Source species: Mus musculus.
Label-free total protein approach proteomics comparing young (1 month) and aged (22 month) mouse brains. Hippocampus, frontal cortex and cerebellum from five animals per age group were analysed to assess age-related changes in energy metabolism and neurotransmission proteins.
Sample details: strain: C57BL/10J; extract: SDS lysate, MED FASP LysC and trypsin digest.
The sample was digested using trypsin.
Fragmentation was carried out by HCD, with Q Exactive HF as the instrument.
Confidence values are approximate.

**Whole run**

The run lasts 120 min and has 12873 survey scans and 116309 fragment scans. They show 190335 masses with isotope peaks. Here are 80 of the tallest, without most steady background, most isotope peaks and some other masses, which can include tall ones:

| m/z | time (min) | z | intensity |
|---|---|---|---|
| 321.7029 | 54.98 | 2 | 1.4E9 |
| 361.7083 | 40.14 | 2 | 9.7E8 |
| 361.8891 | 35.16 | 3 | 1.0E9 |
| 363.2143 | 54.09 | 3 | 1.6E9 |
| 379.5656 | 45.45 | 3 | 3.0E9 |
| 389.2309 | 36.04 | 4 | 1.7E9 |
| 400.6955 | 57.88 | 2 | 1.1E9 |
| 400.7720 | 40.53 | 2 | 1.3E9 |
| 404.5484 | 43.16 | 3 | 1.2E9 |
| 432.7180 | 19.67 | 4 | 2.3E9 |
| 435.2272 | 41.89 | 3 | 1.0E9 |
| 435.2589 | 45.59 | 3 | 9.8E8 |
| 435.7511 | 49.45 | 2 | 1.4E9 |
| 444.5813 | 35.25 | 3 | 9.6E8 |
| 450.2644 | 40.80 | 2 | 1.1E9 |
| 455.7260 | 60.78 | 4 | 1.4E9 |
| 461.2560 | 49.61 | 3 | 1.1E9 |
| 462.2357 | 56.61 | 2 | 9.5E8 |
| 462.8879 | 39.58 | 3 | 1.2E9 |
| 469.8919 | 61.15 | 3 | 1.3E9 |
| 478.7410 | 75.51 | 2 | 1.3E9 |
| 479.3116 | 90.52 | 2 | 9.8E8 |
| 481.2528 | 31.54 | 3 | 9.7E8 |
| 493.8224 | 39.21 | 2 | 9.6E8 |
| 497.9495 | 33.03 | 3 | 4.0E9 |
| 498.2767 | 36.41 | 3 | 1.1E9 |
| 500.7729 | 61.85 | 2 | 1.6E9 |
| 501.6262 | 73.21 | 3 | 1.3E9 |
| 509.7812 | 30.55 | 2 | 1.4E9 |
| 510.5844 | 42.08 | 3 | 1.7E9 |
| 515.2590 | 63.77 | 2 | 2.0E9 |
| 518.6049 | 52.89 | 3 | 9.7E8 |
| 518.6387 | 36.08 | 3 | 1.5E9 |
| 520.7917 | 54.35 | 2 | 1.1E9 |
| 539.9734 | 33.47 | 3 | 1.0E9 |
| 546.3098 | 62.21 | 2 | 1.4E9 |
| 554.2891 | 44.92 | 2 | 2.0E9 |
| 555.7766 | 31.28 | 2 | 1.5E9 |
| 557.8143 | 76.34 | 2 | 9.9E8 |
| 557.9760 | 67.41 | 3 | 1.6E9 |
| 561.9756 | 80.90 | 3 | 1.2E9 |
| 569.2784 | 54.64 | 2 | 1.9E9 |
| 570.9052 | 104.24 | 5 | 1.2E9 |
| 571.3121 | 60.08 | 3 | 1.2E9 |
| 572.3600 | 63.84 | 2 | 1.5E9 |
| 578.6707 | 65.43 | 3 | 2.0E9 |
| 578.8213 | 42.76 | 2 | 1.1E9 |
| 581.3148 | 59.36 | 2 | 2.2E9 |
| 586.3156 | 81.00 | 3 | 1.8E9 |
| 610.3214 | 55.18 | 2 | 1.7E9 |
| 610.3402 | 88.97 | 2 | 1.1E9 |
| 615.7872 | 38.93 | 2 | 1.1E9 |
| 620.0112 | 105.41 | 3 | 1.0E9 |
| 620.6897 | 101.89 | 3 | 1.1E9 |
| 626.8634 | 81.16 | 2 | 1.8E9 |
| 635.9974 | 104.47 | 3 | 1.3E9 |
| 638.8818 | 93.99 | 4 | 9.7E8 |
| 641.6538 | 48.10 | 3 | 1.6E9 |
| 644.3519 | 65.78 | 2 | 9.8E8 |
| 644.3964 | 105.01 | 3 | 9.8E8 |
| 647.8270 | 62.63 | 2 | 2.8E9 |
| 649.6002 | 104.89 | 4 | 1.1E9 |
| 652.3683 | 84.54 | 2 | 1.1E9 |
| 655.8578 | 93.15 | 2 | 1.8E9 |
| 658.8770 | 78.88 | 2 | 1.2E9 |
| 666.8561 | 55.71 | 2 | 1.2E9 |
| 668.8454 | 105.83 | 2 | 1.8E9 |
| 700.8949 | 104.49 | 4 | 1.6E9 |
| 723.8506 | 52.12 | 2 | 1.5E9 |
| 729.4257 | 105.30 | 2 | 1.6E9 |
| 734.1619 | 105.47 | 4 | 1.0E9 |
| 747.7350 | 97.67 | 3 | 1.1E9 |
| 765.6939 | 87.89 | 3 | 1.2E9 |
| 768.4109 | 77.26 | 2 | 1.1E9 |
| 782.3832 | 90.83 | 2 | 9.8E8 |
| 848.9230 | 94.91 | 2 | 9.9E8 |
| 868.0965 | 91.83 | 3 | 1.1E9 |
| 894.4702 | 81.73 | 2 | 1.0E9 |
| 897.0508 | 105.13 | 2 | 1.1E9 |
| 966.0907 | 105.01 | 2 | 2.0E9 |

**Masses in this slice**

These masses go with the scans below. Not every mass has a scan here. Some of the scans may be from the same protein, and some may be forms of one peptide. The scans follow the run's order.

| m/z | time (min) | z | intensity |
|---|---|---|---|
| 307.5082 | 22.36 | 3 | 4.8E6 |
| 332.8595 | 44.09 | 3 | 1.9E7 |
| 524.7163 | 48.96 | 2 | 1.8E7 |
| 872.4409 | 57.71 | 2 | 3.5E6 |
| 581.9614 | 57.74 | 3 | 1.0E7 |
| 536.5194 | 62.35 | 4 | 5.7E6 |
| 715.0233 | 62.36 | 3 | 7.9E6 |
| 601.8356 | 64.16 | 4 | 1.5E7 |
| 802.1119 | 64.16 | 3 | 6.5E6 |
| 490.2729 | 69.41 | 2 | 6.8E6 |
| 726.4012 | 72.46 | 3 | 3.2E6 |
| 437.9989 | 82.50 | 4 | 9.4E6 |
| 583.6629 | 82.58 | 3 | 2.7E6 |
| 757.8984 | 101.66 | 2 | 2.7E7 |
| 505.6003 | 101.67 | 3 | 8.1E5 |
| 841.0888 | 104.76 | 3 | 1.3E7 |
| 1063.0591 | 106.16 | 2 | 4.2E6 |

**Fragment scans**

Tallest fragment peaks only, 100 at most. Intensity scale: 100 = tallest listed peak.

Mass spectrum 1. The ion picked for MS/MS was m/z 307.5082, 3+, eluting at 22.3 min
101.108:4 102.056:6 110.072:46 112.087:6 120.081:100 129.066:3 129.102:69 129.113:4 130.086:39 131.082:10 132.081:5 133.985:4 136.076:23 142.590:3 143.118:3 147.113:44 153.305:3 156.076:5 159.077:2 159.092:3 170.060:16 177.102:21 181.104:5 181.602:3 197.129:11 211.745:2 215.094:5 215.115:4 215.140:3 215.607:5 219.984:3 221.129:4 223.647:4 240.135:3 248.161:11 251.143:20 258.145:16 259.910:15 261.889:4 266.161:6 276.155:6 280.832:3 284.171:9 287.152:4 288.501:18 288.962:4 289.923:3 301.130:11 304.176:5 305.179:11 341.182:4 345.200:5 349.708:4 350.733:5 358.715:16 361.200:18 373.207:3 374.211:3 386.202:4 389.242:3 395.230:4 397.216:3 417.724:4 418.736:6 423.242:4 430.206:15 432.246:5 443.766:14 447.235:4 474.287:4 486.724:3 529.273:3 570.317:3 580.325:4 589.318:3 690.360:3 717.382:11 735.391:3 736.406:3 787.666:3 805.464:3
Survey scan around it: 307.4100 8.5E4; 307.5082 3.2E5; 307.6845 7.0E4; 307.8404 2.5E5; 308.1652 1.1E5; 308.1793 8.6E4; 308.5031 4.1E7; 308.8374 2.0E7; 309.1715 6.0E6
Suggested sequence: GFRIYHK (confidence 0.99)
Ion assignments:
- imm F, 120.081
- y1-H2O, 129.102
- imm H, 110.072
- y1, 147.113
- y1-NH3, 130.086
- imm Y, 136.076
- a2, 177.102
- y6³⁺, 288.501
- b3, 361.200
- y5²⁺, 358.715
- y3-NH3, 430.206
- int(YH), 301.130
- y2, 284.171
- imm R-NH3, 112.087
- y2-H2O, 266.161
- y3-NH3²⁺, 215.607
- b3²⁺, 181.104
- int(FR), 304.176
- y6²⁺, 432.246
- int(FRIY), 580.325
- y3, 447.235
- b4, 474.287
- imm R, 129.113
- imm K, 101.108
- y2²⁺, 142.590
- int(RIYH), 570.317

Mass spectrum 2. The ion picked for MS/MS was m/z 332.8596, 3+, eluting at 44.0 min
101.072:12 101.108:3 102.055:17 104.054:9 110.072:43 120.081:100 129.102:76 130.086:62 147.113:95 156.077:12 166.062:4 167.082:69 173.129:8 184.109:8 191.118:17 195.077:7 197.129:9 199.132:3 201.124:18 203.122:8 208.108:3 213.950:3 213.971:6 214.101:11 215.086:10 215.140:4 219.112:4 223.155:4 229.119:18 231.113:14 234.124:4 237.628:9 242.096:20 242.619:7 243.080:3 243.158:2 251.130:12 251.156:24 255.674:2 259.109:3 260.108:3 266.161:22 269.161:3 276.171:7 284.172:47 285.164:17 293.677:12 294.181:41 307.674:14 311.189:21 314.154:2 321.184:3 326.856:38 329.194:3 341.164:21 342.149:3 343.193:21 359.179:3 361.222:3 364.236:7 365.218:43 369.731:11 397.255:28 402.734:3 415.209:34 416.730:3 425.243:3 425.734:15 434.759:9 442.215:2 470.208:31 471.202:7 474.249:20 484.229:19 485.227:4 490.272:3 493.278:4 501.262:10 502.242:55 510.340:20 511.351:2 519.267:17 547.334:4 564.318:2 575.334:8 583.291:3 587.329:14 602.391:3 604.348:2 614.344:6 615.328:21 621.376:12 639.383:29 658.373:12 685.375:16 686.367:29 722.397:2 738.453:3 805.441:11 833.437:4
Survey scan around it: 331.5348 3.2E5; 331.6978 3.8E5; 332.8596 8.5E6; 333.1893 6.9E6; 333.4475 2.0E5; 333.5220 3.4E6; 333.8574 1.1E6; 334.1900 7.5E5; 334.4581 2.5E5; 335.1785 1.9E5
Suggested sequence: QFRSIAFK (confidence 0.99)
Ion assignments:
- imm F, 120.081
- y1, 147.113
- y1-H2O, 129.102
- y1-NH3, 130.086
- b4-NH3, 502.242
- y3, 365.218
- y2, 294.181
- parent-H2O³⁺, 326.856
- b3-NH3, 415.209
- b6-NH3, 686.367
- b5-NH3, 615.328
- b6-H2O²⁺, 343.193
- int(SI), 201.124
- b4, 519.267
- int(AF-CO), 191.118
- b6-H2O, 685.375
- b7²⁺, 425.734
- b5-H2O²⁺, 307.674
- a1, 101.072
- b4-H2O²⁺, 251.130
- b4-H2O, 501.262
- y7²⁺, 434.759
- int(SI-CO), 173.129
- y2-H2O, 276.171
- b5-H2O, 614.344
- int(AF), 219.112
- b7-NH3, 833.437
- b3-NH3²⁺, 208.108
- b7-H2O²⁺, 416.730
- imm K, 101.108
- y6²⁺, 361.222
- b2-NH3, 259.109
Looks chimeric with: QMVEILHK, charge 3, m/z 333.19; its peaks: b2 260.108, y2 284.172, y3 397.255, y4 510.340, y5 639.383, y6 738.453

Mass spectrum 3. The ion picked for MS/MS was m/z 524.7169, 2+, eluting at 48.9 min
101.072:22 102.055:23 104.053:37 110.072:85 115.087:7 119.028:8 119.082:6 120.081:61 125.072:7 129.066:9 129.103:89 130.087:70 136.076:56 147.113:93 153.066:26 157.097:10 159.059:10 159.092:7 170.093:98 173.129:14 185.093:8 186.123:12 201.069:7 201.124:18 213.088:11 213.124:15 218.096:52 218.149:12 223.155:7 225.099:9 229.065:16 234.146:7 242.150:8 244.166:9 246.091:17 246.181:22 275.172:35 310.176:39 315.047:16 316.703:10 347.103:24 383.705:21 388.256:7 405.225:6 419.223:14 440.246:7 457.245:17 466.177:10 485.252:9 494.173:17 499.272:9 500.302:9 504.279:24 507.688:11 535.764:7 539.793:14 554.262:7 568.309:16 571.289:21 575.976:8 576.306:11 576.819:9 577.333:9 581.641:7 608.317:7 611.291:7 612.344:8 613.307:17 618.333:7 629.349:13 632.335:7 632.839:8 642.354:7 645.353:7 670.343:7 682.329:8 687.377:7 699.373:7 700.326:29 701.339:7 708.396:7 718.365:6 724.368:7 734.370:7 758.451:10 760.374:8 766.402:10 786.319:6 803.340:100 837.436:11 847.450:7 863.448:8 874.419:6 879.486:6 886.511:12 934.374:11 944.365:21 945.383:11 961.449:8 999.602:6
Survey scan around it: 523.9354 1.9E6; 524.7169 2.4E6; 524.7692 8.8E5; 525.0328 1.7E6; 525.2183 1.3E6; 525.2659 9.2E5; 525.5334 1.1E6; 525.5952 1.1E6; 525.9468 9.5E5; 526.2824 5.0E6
Suggested sequence: NMCENFYK (confidence 0.99)
Ion assignments:
- y6, 803.340
- y1, 147.113
- y1-H2O, 129.103
- y1-NH3, 130.087
- imm F, 120.081
- imm Y, 136.076
- a2, 218.096
- y2, 310.176
- imm M, 104.053
- y5, 700.326
- int(CEN), 347.103
- imm E, 102.055
- y4, 571.289
- y3, 457.245
- int(CENF), 494.173
- b2, 246.091
- b2-NH3, 229.065
- y7, 934.374
- y4-NH3, 554.262
- y6-NH3, 786.319

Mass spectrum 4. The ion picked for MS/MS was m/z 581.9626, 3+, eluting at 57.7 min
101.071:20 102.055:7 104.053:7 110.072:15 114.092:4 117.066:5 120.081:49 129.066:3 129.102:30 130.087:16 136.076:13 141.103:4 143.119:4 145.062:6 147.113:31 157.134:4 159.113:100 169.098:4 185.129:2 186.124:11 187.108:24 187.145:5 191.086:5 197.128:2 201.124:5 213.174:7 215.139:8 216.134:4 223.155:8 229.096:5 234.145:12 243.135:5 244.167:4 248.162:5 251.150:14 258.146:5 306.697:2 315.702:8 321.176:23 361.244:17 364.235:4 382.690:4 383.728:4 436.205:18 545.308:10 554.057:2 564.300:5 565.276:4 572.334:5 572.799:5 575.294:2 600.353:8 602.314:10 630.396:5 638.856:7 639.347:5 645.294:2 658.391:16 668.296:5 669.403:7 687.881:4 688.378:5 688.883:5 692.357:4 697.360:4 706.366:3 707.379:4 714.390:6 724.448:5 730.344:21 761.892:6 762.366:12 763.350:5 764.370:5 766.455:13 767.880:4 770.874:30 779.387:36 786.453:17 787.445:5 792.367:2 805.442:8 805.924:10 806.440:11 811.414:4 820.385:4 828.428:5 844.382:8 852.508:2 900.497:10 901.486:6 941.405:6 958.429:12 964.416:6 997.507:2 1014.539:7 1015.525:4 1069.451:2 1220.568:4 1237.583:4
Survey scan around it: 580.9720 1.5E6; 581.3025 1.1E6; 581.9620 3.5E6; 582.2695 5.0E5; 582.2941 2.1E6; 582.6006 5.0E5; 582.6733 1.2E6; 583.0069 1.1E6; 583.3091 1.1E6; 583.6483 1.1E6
Suggested sequence: SVTRTIQNNFFDSSK (confidence 0.99)
Ion assignments:
- a2, 159.113
- imm F, 120.081
- y13²⁺, 779.387
- y1, 147.113
- y1-H2O, 129.102
- y13-NH3²⁺, 770.874
- b2, 187.108
- y3, 321.176
- y6, 730.344
- imm Q, 101.071
- y4, 436.205
- b7, 786.453
- y1-NH3, 130.087
- b6, 658.391
- y2, 234.145
- y8, 958.429
- b8, 900.497
- b5, 545.308
- y7, 844.382
- int(TI), 215.139
- b9, 1014.539
- y8-NH3, 941.405
- int(NN), 229.096
- a6, 630.396
- int(VT), 201.124
- int(TI-CO), 187.145
- b10-NH3²⁺, 572.799
- b2-H2O, 169.098
- y2-H2O, 216.134
- y9-NH3, 1069.451
- b9-NH3, 997.507
- int(TI-H2O), 197.128

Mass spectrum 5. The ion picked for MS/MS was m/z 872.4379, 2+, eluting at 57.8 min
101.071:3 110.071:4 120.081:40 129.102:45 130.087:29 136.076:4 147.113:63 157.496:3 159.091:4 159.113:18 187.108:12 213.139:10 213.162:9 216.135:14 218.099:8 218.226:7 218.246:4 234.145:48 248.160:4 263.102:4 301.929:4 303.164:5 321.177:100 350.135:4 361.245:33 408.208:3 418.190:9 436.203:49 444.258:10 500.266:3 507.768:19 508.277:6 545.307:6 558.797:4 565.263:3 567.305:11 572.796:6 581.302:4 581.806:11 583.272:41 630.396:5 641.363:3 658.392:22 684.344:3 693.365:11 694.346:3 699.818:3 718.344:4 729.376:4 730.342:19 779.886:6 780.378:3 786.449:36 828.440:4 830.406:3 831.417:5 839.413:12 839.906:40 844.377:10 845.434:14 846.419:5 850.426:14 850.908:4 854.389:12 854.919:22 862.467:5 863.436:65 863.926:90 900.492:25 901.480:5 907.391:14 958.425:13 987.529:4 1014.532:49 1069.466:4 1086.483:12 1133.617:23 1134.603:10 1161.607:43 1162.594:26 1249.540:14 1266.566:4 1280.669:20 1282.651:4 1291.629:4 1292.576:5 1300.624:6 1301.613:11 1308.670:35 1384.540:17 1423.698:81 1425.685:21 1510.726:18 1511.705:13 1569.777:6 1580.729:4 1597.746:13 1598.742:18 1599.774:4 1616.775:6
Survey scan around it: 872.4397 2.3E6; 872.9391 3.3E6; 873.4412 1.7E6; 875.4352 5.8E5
Same neutral mass as scan 4, in a different charge state and at about the same time. The peaks in common include scan 4's b9, y1, y2, y3, y4, y6, y7 and y8.
Suggested sequence: SVTRTIQNNFFDSSK (confidence 0.99)
Ion assignments:
- y3, 321.177
- parent-NH3²⁺, 863.926
- b12, 1423.698
- parent-H2O²⁺, 863.436
- y1, 147.113
- y4, 436.203
- b9, 1014.532
- y2, 234.145
- y1-H2O, 129.102
- b10, 1161.607
- y5, 583.272
- imm F, 120.081
- b7, 786.449
- b11, 1308.670
- y1-NH3, 130.087
- b8, 900.492
- b6, 658.392
- a11, 1280.669
- b9²⁺, 507.768
- y6, 730.342
- a2, 159.113
- b13, 1510.726
- b14 isotope, 1598.742
- y2-H2O, 216.135
- y8, 958.425
- b14, 1597.746
- y9, 1086.483
- b2, 187.108
- b4, 444.258
- y7, 844.377
- y4-H2O, 418.190
- y11, 1300.624
- b5, 545.307
- a14, 1569.777
- b10-NH3²⁺, 572.796
- y3-H2O, 303.164
- a6, 630.396
- b14-NH3, 1580.729
- b11-NH3, 1291.629
- int(FDS), 350.135
- y9-NH3, 1069.466
- int(FD), 263.102
- b10²⁺, 581.302
- y5-H2O, 565.263
- imm Q, 101.071
- b6-NH3, 641.363

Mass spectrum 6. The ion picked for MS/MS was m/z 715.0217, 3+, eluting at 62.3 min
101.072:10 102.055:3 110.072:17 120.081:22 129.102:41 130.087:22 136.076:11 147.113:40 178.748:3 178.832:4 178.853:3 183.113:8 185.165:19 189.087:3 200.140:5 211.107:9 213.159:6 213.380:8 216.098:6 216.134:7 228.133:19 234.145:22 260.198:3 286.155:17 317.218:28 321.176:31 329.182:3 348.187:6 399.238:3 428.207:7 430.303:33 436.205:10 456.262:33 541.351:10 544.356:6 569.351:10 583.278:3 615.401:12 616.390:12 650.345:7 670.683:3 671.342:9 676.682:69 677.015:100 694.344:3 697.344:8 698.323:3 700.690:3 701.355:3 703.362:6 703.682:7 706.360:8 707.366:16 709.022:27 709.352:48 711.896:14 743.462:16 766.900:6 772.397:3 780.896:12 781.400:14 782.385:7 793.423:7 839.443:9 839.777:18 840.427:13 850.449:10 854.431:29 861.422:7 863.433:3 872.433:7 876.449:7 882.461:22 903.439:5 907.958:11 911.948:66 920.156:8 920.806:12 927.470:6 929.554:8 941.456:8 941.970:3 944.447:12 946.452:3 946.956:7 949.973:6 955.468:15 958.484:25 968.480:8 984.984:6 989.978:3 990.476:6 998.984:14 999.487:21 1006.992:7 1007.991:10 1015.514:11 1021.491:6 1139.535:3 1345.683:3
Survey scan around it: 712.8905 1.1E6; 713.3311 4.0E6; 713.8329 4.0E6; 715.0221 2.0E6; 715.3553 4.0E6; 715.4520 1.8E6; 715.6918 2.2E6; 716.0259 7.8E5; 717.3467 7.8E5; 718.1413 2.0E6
Compared with scan 4, this peptide measures about 399.18 Da heavier. The peaks in common include scan 4's y1, y2, y3 and y4.
Suggested sequence: DGARSVTRTIQNNFFDSSK (confidence 0.90)
Ion assignments:
- y18³⁺ isotope, 677.015
- y18³⁺, 676.682
- b16²⁺, 911.948
- parent-NH3³⁺, 709.352
- y1-H2O, 129.102
- y1, 147.113
- y3, 321.176
- b15²⁺, 854.431
- parent-H2O³⁺, 709.022
- y1-NH3, 130.087
- imm F, 120.081
- y2, 234.145
- b18²⁺ isotope, 999.487
- b13²⁺, 707.366
- b17²⁺, 955.468
- b14²⁺ isotope, 781.400
- b18²⁺, 998.984
- b14²⁺, 780.896
- y4, 436.205
- imm Q, 101.072
- b12²⁺, 650.345
- b17-NH3²⁺, 946.956
- y15²⁺, 872.433
- y2-H2O, 216.134
- b9-NH3, 927.470
- a3, 216.098
- b18-NH3²⁺, 990.476
- b16-NH3²⁺, 903.439
- y5, 583.278
- y15-H2O²⁺, 863.433
- b17-H2O²⁺, 946.452
- b18-H2O²⁺, 989.978
- b14-NH3²⁺, 772.397
- y16-NH3²⁺, 941.970

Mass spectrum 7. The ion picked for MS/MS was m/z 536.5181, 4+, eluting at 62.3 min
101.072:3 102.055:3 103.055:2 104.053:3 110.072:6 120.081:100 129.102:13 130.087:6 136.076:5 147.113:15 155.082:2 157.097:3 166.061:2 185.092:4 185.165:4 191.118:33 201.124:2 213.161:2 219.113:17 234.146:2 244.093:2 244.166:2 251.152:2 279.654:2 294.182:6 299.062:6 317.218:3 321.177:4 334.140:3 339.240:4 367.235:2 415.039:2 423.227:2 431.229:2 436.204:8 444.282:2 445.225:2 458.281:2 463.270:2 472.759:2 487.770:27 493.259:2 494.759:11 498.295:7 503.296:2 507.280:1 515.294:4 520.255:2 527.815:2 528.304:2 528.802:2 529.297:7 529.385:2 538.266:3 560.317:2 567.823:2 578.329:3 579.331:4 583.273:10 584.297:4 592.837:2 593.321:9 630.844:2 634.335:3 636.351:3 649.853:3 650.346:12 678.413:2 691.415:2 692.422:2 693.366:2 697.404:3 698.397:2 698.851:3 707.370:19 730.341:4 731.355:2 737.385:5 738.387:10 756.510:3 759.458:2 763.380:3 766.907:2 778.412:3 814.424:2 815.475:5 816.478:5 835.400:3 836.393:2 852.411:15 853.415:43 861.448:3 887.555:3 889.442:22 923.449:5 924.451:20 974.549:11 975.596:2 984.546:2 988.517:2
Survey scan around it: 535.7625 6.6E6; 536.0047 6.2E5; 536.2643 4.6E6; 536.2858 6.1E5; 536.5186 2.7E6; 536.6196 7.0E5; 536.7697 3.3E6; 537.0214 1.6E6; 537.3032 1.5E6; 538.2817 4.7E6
The same neutral mass as scan 6, at another charge and at about the same time. Shared peaks include scan 6's b12²⁺, b13²⁺, y1, y2, y3, y4 and y5.
Suggested sequence: DGARSVTRTIQNNFFDSSK (confidence 0.99)
Ion assignments:
- imm F, 120.081
- b13²⁺, 707.370
- y1, 147.113
- y1-H2O, 129.102
- b12²⁺, 650.346
- y5, 583.273
- b11²⁺, 593.321
- y4, 436.204
- b10²⁺, 529.297
- y1-NH3, 130.087
- y3, 321.177
- y6, 730.341
- b13-NH3²⁺, 698.851
- imm Q, 101.072
- y2, 234.146
- b3, 244.093
Looks chimeric with: FADSLNEFK, charge 2, m/z 535.76; its peaks: b2 219.113, y2 294.182, b3 334.140, y3 423.227, y6 737.385, y7 852.411, y8 923.449

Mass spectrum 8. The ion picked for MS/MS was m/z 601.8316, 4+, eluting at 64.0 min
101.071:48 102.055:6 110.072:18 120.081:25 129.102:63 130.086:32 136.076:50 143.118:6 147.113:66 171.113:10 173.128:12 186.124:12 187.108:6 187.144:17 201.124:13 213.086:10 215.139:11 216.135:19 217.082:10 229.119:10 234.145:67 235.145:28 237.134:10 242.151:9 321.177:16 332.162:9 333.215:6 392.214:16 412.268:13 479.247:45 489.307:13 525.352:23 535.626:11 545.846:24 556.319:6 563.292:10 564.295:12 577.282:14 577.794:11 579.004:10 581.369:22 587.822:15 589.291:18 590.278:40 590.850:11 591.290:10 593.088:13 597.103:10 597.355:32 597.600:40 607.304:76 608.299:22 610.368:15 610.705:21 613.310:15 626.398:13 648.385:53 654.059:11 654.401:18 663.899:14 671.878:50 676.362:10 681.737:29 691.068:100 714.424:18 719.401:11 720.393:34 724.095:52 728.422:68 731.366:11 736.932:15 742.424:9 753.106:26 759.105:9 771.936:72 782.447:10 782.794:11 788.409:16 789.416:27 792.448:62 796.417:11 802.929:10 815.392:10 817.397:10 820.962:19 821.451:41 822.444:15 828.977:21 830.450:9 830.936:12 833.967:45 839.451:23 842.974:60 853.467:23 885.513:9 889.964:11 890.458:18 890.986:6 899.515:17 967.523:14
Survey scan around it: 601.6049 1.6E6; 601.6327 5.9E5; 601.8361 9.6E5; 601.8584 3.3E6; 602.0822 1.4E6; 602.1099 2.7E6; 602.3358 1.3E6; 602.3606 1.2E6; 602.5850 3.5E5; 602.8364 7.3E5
Suggested sequence: ARALLTTGSLRVSEQTLQSASSK (confidence 0.90)
Ion assignments:
- y6, 607.304
- b14²⁺, 728.422
- y2, 234.145
- y1, 147.113
- y1-H2O, 129.102
- b15²⁺, 792.448
- b16²⁺, 842.974
- imm Q, 101.071
- b16-H2O²⁺, 833.967
- y5, 479.247
- y6-NH3, 590.278
- y7, 720.393
- y1-NH3, 130.086
- b5, 525.352
- y16²⁺, 839.451
- y2-H2O, 216.135
- y6-H2O, 589.291
- y17²⁺ isotope, 890.458
- b17²⁺, 899.515
- y4, 392.214
- y3, 321.177
- b13²⁺, 663.899
- b6, 626.398
- b4, 412.268
- y16-NH3²⁺, 830.936
- y17²⁺, 889.964
- imm E, 102.055

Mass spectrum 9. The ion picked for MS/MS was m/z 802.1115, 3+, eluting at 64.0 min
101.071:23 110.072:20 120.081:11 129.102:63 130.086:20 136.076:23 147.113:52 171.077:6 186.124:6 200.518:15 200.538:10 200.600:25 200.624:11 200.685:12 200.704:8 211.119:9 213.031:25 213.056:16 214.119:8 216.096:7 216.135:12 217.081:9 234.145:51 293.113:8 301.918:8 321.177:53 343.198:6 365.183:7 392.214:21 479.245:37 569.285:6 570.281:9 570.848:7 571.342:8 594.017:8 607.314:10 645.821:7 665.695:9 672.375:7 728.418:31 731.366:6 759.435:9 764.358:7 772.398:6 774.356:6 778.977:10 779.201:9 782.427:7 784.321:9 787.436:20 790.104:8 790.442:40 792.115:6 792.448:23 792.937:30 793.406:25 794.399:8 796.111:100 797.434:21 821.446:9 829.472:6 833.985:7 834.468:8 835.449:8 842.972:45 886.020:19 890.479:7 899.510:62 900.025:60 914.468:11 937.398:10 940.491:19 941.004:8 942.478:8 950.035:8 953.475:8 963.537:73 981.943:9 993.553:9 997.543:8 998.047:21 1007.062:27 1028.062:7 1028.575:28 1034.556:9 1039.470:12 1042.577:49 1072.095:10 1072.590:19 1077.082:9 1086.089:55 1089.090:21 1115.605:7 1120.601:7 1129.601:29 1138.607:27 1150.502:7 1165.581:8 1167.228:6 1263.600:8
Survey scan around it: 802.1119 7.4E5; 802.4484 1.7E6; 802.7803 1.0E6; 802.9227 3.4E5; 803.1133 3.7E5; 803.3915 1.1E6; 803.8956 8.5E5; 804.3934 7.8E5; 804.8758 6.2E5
The same neutral mass as scan 8, in a different charge state and at about the same time. Shared peaks include that scan's b16²⁺, b17²⁺, y1, y2, y3, y4, y5 and y6.
Suggested sequence: ARALLTTGSLRVSEQTLQSASSK (confidence 0.99)
Ion assignments:
- parent-H2O³⁺, 796.111
- b18²⁺, 963.537
- y1-H2O, 129.102
- b17²⁺, 899.510
- b21²⁺, 1086.089
- y3, 321.177
- y1, 147.113
- y2, 234.145
- b20²⁺, 1042.577
- b16²⁺, 842.972
- y5, 479.245
- b14²⁺, 728.418
- b22²⁺, 1129.601
- b19²⁺, 1007.062
- imm Q, 101.071
- b15²⁺, 792.448
- b19-H2O²⁺, 998.047
- y21²⁺, 1089.090
- y4, 392.214
- y1-NH3, 130.086
- y18²⁺, 940.491
- y2-H2O, 216.135
- y6, 607.314
- b21-H2O²⁺, 1077.082
- b2-NH3, 211.119
- y8, 821.446
- int(SE), 217.081
- b16-NH3²⁺, 834.468
- y11, 1165.581
- b22-H2O²⁺, 1120.601
- int(QS), 216.096
- b11²⁺, 570.848
- int(QTL), 343.198

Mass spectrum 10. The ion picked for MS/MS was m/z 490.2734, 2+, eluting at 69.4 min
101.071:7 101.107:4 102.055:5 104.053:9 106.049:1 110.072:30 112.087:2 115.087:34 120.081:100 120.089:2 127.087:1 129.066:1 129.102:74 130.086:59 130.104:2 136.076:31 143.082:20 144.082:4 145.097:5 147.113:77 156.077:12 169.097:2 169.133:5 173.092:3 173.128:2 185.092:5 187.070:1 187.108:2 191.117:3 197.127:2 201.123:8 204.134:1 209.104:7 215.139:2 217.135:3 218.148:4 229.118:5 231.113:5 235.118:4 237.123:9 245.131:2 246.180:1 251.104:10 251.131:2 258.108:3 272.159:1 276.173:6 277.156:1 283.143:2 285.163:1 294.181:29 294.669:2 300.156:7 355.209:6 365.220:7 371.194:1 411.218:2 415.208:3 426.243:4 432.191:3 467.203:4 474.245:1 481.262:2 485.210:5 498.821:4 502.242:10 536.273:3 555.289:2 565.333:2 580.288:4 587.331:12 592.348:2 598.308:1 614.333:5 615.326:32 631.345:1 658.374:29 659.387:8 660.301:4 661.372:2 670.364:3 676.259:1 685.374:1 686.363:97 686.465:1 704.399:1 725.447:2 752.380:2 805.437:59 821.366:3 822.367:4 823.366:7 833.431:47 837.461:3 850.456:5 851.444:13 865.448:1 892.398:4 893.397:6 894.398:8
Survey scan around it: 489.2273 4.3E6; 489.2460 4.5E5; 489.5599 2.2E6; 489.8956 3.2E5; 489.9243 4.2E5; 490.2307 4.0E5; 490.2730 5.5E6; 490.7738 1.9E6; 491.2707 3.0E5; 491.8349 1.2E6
Against scan 2, the neutral mass is about 17.02 Da lighter. Recurring here: that scan's y1, y2 and y3. Shifted by that mass: scan 2's b4 to 502.242.
Suggested sequence: [-17.0265]-QFRSIAFK (confidence 0.95)
Ion assignments:
- imm F, 120.081
- b6, 686.363
- y1, 147.113
- y1-H2O, 129.102
- a7, 805.437
- y1-NH3, 130.086
- b7, 833.431
- b5, 615.326
- y2, 294.181
- a5, 587.331
- b4, 502.242
- int(SI), 201.123
- y3, 365.220
- imm Q, 101.071
- y2-H2O, 276.173
- b4-NH3, 485.210
- a2, 231.113
- y7-NH3²⁺, 426.243
- imm K, 101.107
- b3, 415.208
- parent-H2O²⁺, 481.262
- int(SI-CO), 173.128
- y5, 565.333
- y1-H2O isotope, 130.104
- imm R-NH3, 112.087
- y2-NH3, 277.156
- int(SIA), 272.159
- a4, 474.245
Looks chimeric with: AAADLMAYCEAHAK, charge 3, m/z 488.89; its peaks: b2 143.082, y2 218.148, y3 355.209, y5 555.289, y7 821.366, y8 892.398

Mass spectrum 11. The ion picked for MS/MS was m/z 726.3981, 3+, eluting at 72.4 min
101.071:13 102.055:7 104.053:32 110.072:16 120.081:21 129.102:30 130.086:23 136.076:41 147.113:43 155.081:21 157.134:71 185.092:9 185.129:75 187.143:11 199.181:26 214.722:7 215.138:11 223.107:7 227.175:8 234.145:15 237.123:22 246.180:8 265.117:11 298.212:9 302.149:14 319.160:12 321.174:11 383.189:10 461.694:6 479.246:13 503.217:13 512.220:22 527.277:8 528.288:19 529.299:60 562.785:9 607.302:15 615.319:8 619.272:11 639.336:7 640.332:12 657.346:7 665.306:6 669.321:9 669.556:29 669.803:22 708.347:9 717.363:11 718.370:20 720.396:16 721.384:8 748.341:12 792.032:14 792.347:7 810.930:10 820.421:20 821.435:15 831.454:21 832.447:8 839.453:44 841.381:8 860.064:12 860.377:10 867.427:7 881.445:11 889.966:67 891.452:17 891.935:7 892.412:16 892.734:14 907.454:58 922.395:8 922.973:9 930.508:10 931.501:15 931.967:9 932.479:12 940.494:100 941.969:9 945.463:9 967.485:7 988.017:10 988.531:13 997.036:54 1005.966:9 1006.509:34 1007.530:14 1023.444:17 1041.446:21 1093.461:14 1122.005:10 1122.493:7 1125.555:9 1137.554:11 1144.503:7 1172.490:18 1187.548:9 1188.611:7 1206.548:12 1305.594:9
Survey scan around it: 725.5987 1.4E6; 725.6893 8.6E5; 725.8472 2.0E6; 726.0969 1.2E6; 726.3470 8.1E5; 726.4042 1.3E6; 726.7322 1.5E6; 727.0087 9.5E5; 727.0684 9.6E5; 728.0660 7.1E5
Compared with scan 8, the neutral mass is about 227.12 Da lighter. The peaks in common include scan 8's y1, y2, y3, y5, y6, y7, y16²⁺ and y17²⁺.
Suggested sequence: ALLTTGSLRVSEQTLQSASSK (confidence 0.99)
Ion assignments:
- y18²⁺, 940.494
- b2, 185.129
- a2, 157.134
- y17²⁺, 889.966
- y19²⁺, 997.036
- y16²⁺, 839.453
- y1, 147.113
- y1-H2O, 129.102
- y1-NH3, 130.086
- y7, 720.396
- y2, 234.145
- y9-H2O, 931.501
- y6, 607.302
- y8, 821.435
- b20-NH3²⁺, 1007.530
- y5, 479.246
- imm Q, 101.071
- y19-NH3²⁺, 988.531
- y9-NH3, 932.479
- y17-NH3²⁺, 881.445
- y3, 321.174
- y15²⁺, 810.930
- y19-H2O²⁺, 988.017
- b3, 298.212
- y18-NH3²⁺, 931.967
- imm E, 102.055
Looks chimeric with: ARMMEYGTTMVSYQPLGDK, charge 3, m/z 726.67; its peaks: y3 319.160, y5 529.299, b5 619.272, y7 820.421, y8 907.454, b9 1041.446, y10 1137.554, b10 1172.490

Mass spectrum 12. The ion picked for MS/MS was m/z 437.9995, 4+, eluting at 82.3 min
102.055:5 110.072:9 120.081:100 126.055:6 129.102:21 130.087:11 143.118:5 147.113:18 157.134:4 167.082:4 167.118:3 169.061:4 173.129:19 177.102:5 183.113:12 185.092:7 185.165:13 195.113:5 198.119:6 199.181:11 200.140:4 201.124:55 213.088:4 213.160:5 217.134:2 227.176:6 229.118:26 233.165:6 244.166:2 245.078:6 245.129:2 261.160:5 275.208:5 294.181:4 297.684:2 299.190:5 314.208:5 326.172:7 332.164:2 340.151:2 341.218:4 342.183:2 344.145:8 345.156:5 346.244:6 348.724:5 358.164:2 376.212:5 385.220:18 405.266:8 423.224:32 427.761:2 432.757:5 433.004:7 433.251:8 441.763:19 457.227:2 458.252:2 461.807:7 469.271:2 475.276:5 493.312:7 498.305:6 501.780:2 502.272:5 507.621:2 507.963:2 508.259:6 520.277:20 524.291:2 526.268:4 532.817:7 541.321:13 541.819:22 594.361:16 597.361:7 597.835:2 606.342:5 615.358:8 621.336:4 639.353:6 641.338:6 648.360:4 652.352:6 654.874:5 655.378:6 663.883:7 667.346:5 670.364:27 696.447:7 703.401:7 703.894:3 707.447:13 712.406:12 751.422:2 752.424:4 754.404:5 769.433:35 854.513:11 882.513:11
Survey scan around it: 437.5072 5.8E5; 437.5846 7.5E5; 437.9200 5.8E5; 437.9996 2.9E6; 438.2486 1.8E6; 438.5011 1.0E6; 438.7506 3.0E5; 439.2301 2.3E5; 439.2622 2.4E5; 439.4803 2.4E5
Suggested sequence: LDPPPFSLIVETRHK (confidence 0.99)
Ion assignments:
- imm F, 120.081
- a2, 201.124
- y6, 769.433
- b4, 423.224
- y5, 670.364
- b2, 229.118
- y9²⁺, 541.819
- y1-H2O, 129.102
- b5, 520.277
- y7²⁺, 441.763
- y6²⁺, 385.220
- y1, 147.113
- int(IV-CO), 185.165
- y4, 541.321
- y12²⁺, 712.406
- y7, 882.513
- y1-NH3, 130.087
- int(LI-CO), 199.181
- imm H, 110.072
- y10²⁺, 615.358
- y7-NH3²⁺, 433.251
- b3, 326.172
- y11²⁺, 663.883
- int(DP-CO), 185.092
- y12-H2O²⁺, 703.401
- y9-H2O²⁺, 532.817
- y8²⁺, 498.305
- a6, 639.353
- y5-H2O, 652.352
- int(LI), 227.176
- int(PPFSLI), 655.378
- int(IV), 213.160
- int(PP), 195.113
- y11-H2O²⁺, 654.874
- y12³⁺, 475.276
- y6-H2O²⁺, 376.212
- imm E, 102.055
- y7-H2O²⁺, 432.757
- int(SLI), 314.208
- b6, 667.346
- int(PPPFS), 526.268
- int(DP), 213.088
- y13-NH3²⁺, 752.424
- y12-NH3²⁺, 703.894
- int(PP-CO), 167.118
- int(PF-CO), 217.134
- y4-NH3, 524.291
- y13³⁺, 507.621
- int(PF), 245.129
- int(PPF), 342.183
- y6-H2O, 751.422
- int(PFS), 332.164

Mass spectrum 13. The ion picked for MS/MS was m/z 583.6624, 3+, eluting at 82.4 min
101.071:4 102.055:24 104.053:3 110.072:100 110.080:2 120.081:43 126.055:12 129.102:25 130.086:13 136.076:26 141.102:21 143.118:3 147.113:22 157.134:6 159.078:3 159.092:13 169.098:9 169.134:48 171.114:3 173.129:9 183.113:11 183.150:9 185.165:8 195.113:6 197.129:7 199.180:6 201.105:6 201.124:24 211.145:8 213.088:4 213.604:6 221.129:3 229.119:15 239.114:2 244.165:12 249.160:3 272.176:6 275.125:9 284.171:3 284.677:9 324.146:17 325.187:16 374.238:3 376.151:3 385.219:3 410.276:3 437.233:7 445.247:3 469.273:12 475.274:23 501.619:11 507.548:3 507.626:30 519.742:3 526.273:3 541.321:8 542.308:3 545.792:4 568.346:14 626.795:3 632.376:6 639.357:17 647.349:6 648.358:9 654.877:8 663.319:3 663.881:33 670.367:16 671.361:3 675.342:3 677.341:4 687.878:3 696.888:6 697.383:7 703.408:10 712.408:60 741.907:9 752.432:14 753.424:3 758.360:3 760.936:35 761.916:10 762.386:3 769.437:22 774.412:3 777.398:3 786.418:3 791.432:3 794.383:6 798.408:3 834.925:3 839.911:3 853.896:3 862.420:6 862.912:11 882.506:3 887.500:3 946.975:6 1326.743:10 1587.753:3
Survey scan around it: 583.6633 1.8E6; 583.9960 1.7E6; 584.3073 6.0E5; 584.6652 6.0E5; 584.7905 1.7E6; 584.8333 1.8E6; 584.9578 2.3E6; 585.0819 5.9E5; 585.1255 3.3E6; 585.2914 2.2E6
Same neutral mass as scan 12, in a different charge state and at about the same time. Recurring here: scan 12's y5, y6, y6²⁺, y7, y11²⁺, y12²⁺, y12³⁺ and y13³⁺.
Suggested sequence: LDPPPFSLIVETRHK (confidence 0.99)
Ion assignments:
- imm H, 110.072
- y12²⁺, 712.408
- imm F, 120.081
- y13²⁺, 760.936
- y11²⁺, 663.881
- y13³⁺, 507.626
- y1-H2O, 129.102
- a2, 201.124
- imm E, 102.055
- y12³⁺, 475.274
- y6, 769.437
- y1, 147.113
- y5, 670.367
- b2, 229.119
- y13-NH3²⁺, 752.432
- y1-NH3, 130.086
- y12-H2O²⁺, 703.408
- y11, 1326.743
- y4, 541.321
- y11-H2O²⁺, 654.877
- int(PP), 195.113
- int(DP), 213.088
- y6²⁺, 385.219
- y2, 284.171
- int(PFSL), 445.247
- y7, 882.506

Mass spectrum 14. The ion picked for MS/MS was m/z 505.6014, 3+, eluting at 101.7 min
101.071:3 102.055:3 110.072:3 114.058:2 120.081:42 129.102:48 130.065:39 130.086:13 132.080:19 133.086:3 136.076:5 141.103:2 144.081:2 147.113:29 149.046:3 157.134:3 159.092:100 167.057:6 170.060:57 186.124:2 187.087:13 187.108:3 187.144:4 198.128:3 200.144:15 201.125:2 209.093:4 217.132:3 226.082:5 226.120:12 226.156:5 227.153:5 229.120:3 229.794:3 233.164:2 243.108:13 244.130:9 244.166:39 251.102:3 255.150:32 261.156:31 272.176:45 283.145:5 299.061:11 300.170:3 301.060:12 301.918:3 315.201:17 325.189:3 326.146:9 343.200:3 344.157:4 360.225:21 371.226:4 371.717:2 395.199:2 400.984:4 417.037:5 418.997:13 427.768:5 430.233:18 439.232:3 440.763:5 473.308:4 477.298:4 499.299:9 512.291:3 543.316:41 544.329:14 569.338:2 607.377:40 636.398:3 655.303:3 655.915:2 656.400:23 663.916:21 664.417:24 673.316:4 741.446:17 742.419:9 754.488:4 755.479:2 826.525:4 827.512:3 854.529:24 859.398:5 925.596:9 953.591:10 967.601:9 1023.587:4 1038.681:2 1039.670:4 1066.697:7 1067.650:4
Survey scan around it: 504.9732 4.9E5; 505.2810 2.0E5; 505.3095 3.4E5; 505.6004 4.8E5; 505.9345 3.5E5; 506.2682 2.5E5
Suggested sequence: NQTLTDWLLDAPK (confidence 0.99)
Ion assignments:
- imm W, 159.092
- y1-H2O, 129.102
- y5, 543.316
- y2, 244.166
- y1, 147.113
- y6, 656.400
- y4, 430.233
- y3, 315.201
- b2, 243.108
- y1-NH3, 130.086
- b3-H2O, 326.146
- y2-H2O, 226.156
- b7, 859.398
- b2-NH3, 226.082
- b3, 344.157
- b6, 673.316
- b6-H2O, 655.303
- imm Q, 101.071
- int(QTL-H2O), 325.189
- b4-H2O, 439.232
- int(QTL), 343.200

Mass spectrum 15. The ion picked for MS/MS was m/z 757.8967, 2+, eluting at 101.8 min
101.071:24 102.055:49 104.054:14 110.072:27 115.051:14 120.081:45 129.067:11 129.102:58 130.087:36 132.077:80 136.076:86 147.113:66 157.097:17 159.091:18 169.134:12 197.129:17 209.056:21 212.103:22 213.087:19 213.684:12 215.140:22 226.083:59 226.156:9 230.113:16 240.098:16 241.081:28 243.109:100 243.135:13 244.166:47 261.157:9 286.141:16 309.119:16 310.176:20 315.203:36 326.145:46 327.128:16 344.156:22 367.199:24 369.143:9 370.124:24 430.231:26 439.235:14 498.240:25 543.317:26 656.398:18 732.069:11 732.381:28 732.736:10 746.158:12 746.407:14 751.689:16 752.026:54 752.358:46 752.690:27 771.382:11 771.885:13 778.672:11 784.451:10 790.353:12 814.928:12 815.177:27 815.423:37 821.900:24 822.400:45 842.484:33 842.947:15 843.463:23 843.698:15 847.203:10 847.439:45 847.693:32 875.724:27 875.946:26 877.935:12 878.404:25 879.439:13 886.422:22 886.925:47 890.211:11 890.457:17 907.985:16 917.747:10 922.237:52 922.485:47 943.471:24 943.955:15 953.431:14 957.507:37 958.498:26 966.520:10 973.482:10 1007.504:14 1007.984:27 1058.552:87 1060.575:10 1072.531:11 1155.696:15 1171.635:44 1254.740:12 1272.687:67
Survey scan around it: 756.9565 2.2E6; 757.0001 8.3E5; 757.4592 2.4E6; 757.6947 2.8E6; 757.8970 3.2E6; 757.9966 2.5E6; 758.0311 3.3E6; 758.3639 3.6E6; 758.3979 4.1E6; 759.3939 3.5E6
The same neutral mass as scan 14, at another charge and at about the same time. Recurring here: that scan's b2, b3, y1, y2, y3, y4, y5 and y6.
Suggested sequence: NQTLTDWLLDAPK (confidence 0.99)
Ion assignments:
- b2, 243.109
- y9, 1058.552
- y11, 1272.687
- y1, 147.113
- b2-NH3, 226.083
- y1-H2O, 129.102
- y2, 244.166
- b3-H2O, 326.145
- y10, 1171.635
- y8, 957.507
- y3, 315.203
- y1-NH3, 130.087
- y7, 842.484
- y5, 543.317
- y4, 430.231
- imm Q, 101.071
- b3, 344.156
- y6, 656.398
- imm W, 159.091
- b3-NH3, 327.128
- b4-H2O, 439.235
- y2-H2O, 226.156

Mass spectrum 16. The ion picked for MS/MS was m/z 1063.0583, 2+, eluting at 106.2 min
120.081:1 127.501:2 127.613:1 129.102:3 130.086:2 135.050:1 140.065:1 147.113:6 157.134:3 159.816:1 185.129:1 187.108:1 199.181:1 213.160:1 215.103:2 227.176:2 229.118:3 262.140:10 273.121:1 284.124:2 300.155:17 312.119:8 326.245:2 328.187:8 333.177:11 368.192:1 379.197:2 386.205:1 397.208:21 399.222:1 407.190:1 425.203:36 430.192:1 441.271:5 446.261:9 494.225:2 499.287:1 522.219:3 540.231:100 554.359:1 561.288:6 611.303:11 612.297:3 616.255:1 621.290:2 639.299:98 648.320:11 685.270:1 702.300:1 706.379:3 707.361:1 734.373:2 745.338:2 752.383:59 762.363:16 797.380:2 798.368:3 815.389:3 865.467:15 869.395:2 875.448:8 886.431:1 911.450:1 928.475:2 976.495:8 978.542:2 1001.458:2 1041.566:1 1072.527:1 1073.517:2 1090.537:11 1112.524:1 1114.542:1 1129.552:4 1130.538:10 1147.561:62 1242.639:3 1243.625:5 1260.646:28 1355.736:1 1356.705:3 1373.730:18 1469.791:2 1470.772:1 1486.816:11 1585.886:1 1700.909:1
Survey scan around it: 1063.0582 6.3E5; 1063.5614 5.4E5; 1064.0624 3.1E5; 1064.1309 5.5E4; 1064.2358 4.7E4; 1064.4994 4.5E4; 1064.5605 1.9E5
Suggested sequence: [-17.0265]-QEAIDVLLLGNTLNSDLADK (confidence 0.99)
Ion assignments:
- b5, 540.231
- b6, 639.299
- y11, 1147.561
- b7, 752.383
- b4, 425.203
- y12, 1260.646
- a4, 397.208
- y13, 1373.730
- int(AID), 300.155
- y7, 762.363
- b8, 865.467
- a6, 611.303
- y3, 333.177
- y10, 1090.537
- y14, 1486.816
- y6, 648.320
- y2, 262.140
- y11-NH3, 1130.538
- y4, 446.261
- y8, 875.448
- b3, 312.119
- int(IDV), 328.187
- y9, 976.495
- y5, 561.288
- y1, 147.113
- y12-NH3, 1243.625
- int(IDVL), 441.271
- y11-H2O, 1129.552
- y13-NH3, 1356.705
- int(ID), 229.118
- b5-H2O, 522.219
- y12-H2O, 1242.639
- y1-H2O, 129.102
- int(AI-CO), 157.134
- y1-NH3, 130.086
- y10-NH3, 1073.517
- b6-H2O, 621.290
- y7-NH3, 745.338
- b7-H2O, 734.373
- int(DV), 215.103
- y14-NH3, 1469.791
- b9, 978.542
- int(LL), 227.176
- a3, 284.124
- int(VLL), 326.245
- int(VL), 213.160
- int(AIDV), 399.222
- int(LL-CO), 199.181
- int(LNSD), 430.192
- y16, 1700.909
- int(DV-CO), 187.108
- int(LGNT), 386.205
- int(AI), 185.129
- b4-H2O, 407.190
- y10-H2O, 1072.527
- int(GNT), 273.121
- y15, 1585.886

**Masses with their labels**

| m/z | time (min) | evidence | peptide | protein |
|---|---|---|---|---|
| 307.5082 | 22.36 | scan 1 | GFRIYHK | Synj1 |
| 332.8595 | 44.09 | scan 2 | QFRSIAFK | Synj1 |
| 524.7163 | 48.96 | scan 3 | NMCENFYK | Synj1 |
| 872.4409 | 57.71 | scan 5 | SVTRTIQNNFFDSSK | Synj1 |
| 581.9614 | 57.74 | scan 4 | SVTRTIQNNFFDSSK | Synj1 |
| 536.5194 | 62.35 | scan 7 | DGARSVTRTIQNNFFDSSK | Synj1 |
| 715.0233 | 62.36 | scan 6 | DGARSVTRTIQNNFFDSSK | Synj1 |
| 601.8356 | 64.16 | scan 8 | ARALLTTGSLRVSEQTLQSASSK | Synj1 |
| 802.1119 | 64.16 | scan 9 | ARALLTTGSLRVSEQTLQSASSK | Synj1 |
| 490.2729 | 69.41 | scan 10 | [-17.0265]-QFRSIAFK | Synj1 |
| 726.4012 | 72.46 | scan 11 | ALLTTGSLRVSEQTLQSASSK | Synj1 |
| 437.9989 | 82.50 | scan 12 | LDPPPFSLIVETRHK | Synj1 |
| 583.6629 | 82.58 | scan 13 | LDPPPFSLIVETRHK | Synj1 |
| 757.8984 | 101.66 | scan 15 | NQTLTDWLLDAPK | Synj1 |
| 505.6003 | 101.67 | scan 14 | NQTLTDWLLDAPK | Synj1 |
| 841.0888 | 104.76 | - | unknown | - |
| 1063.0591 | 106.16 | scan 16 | [-17.0265]-QEAIDVLLLGNTLNSDLADK | Synj1 |

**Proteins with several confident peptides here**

- Scans 1, 2, 3, 4, 5, 6, 7, 8, 9, 10, 11, 12, 13, 14, 15 and 16: 10 peptides of Synaptojanin-1 (Synj1, Q8CHC4). These scans cover residues 6-27, 454-515, 519-526 and 547-567 of its 1574 residues.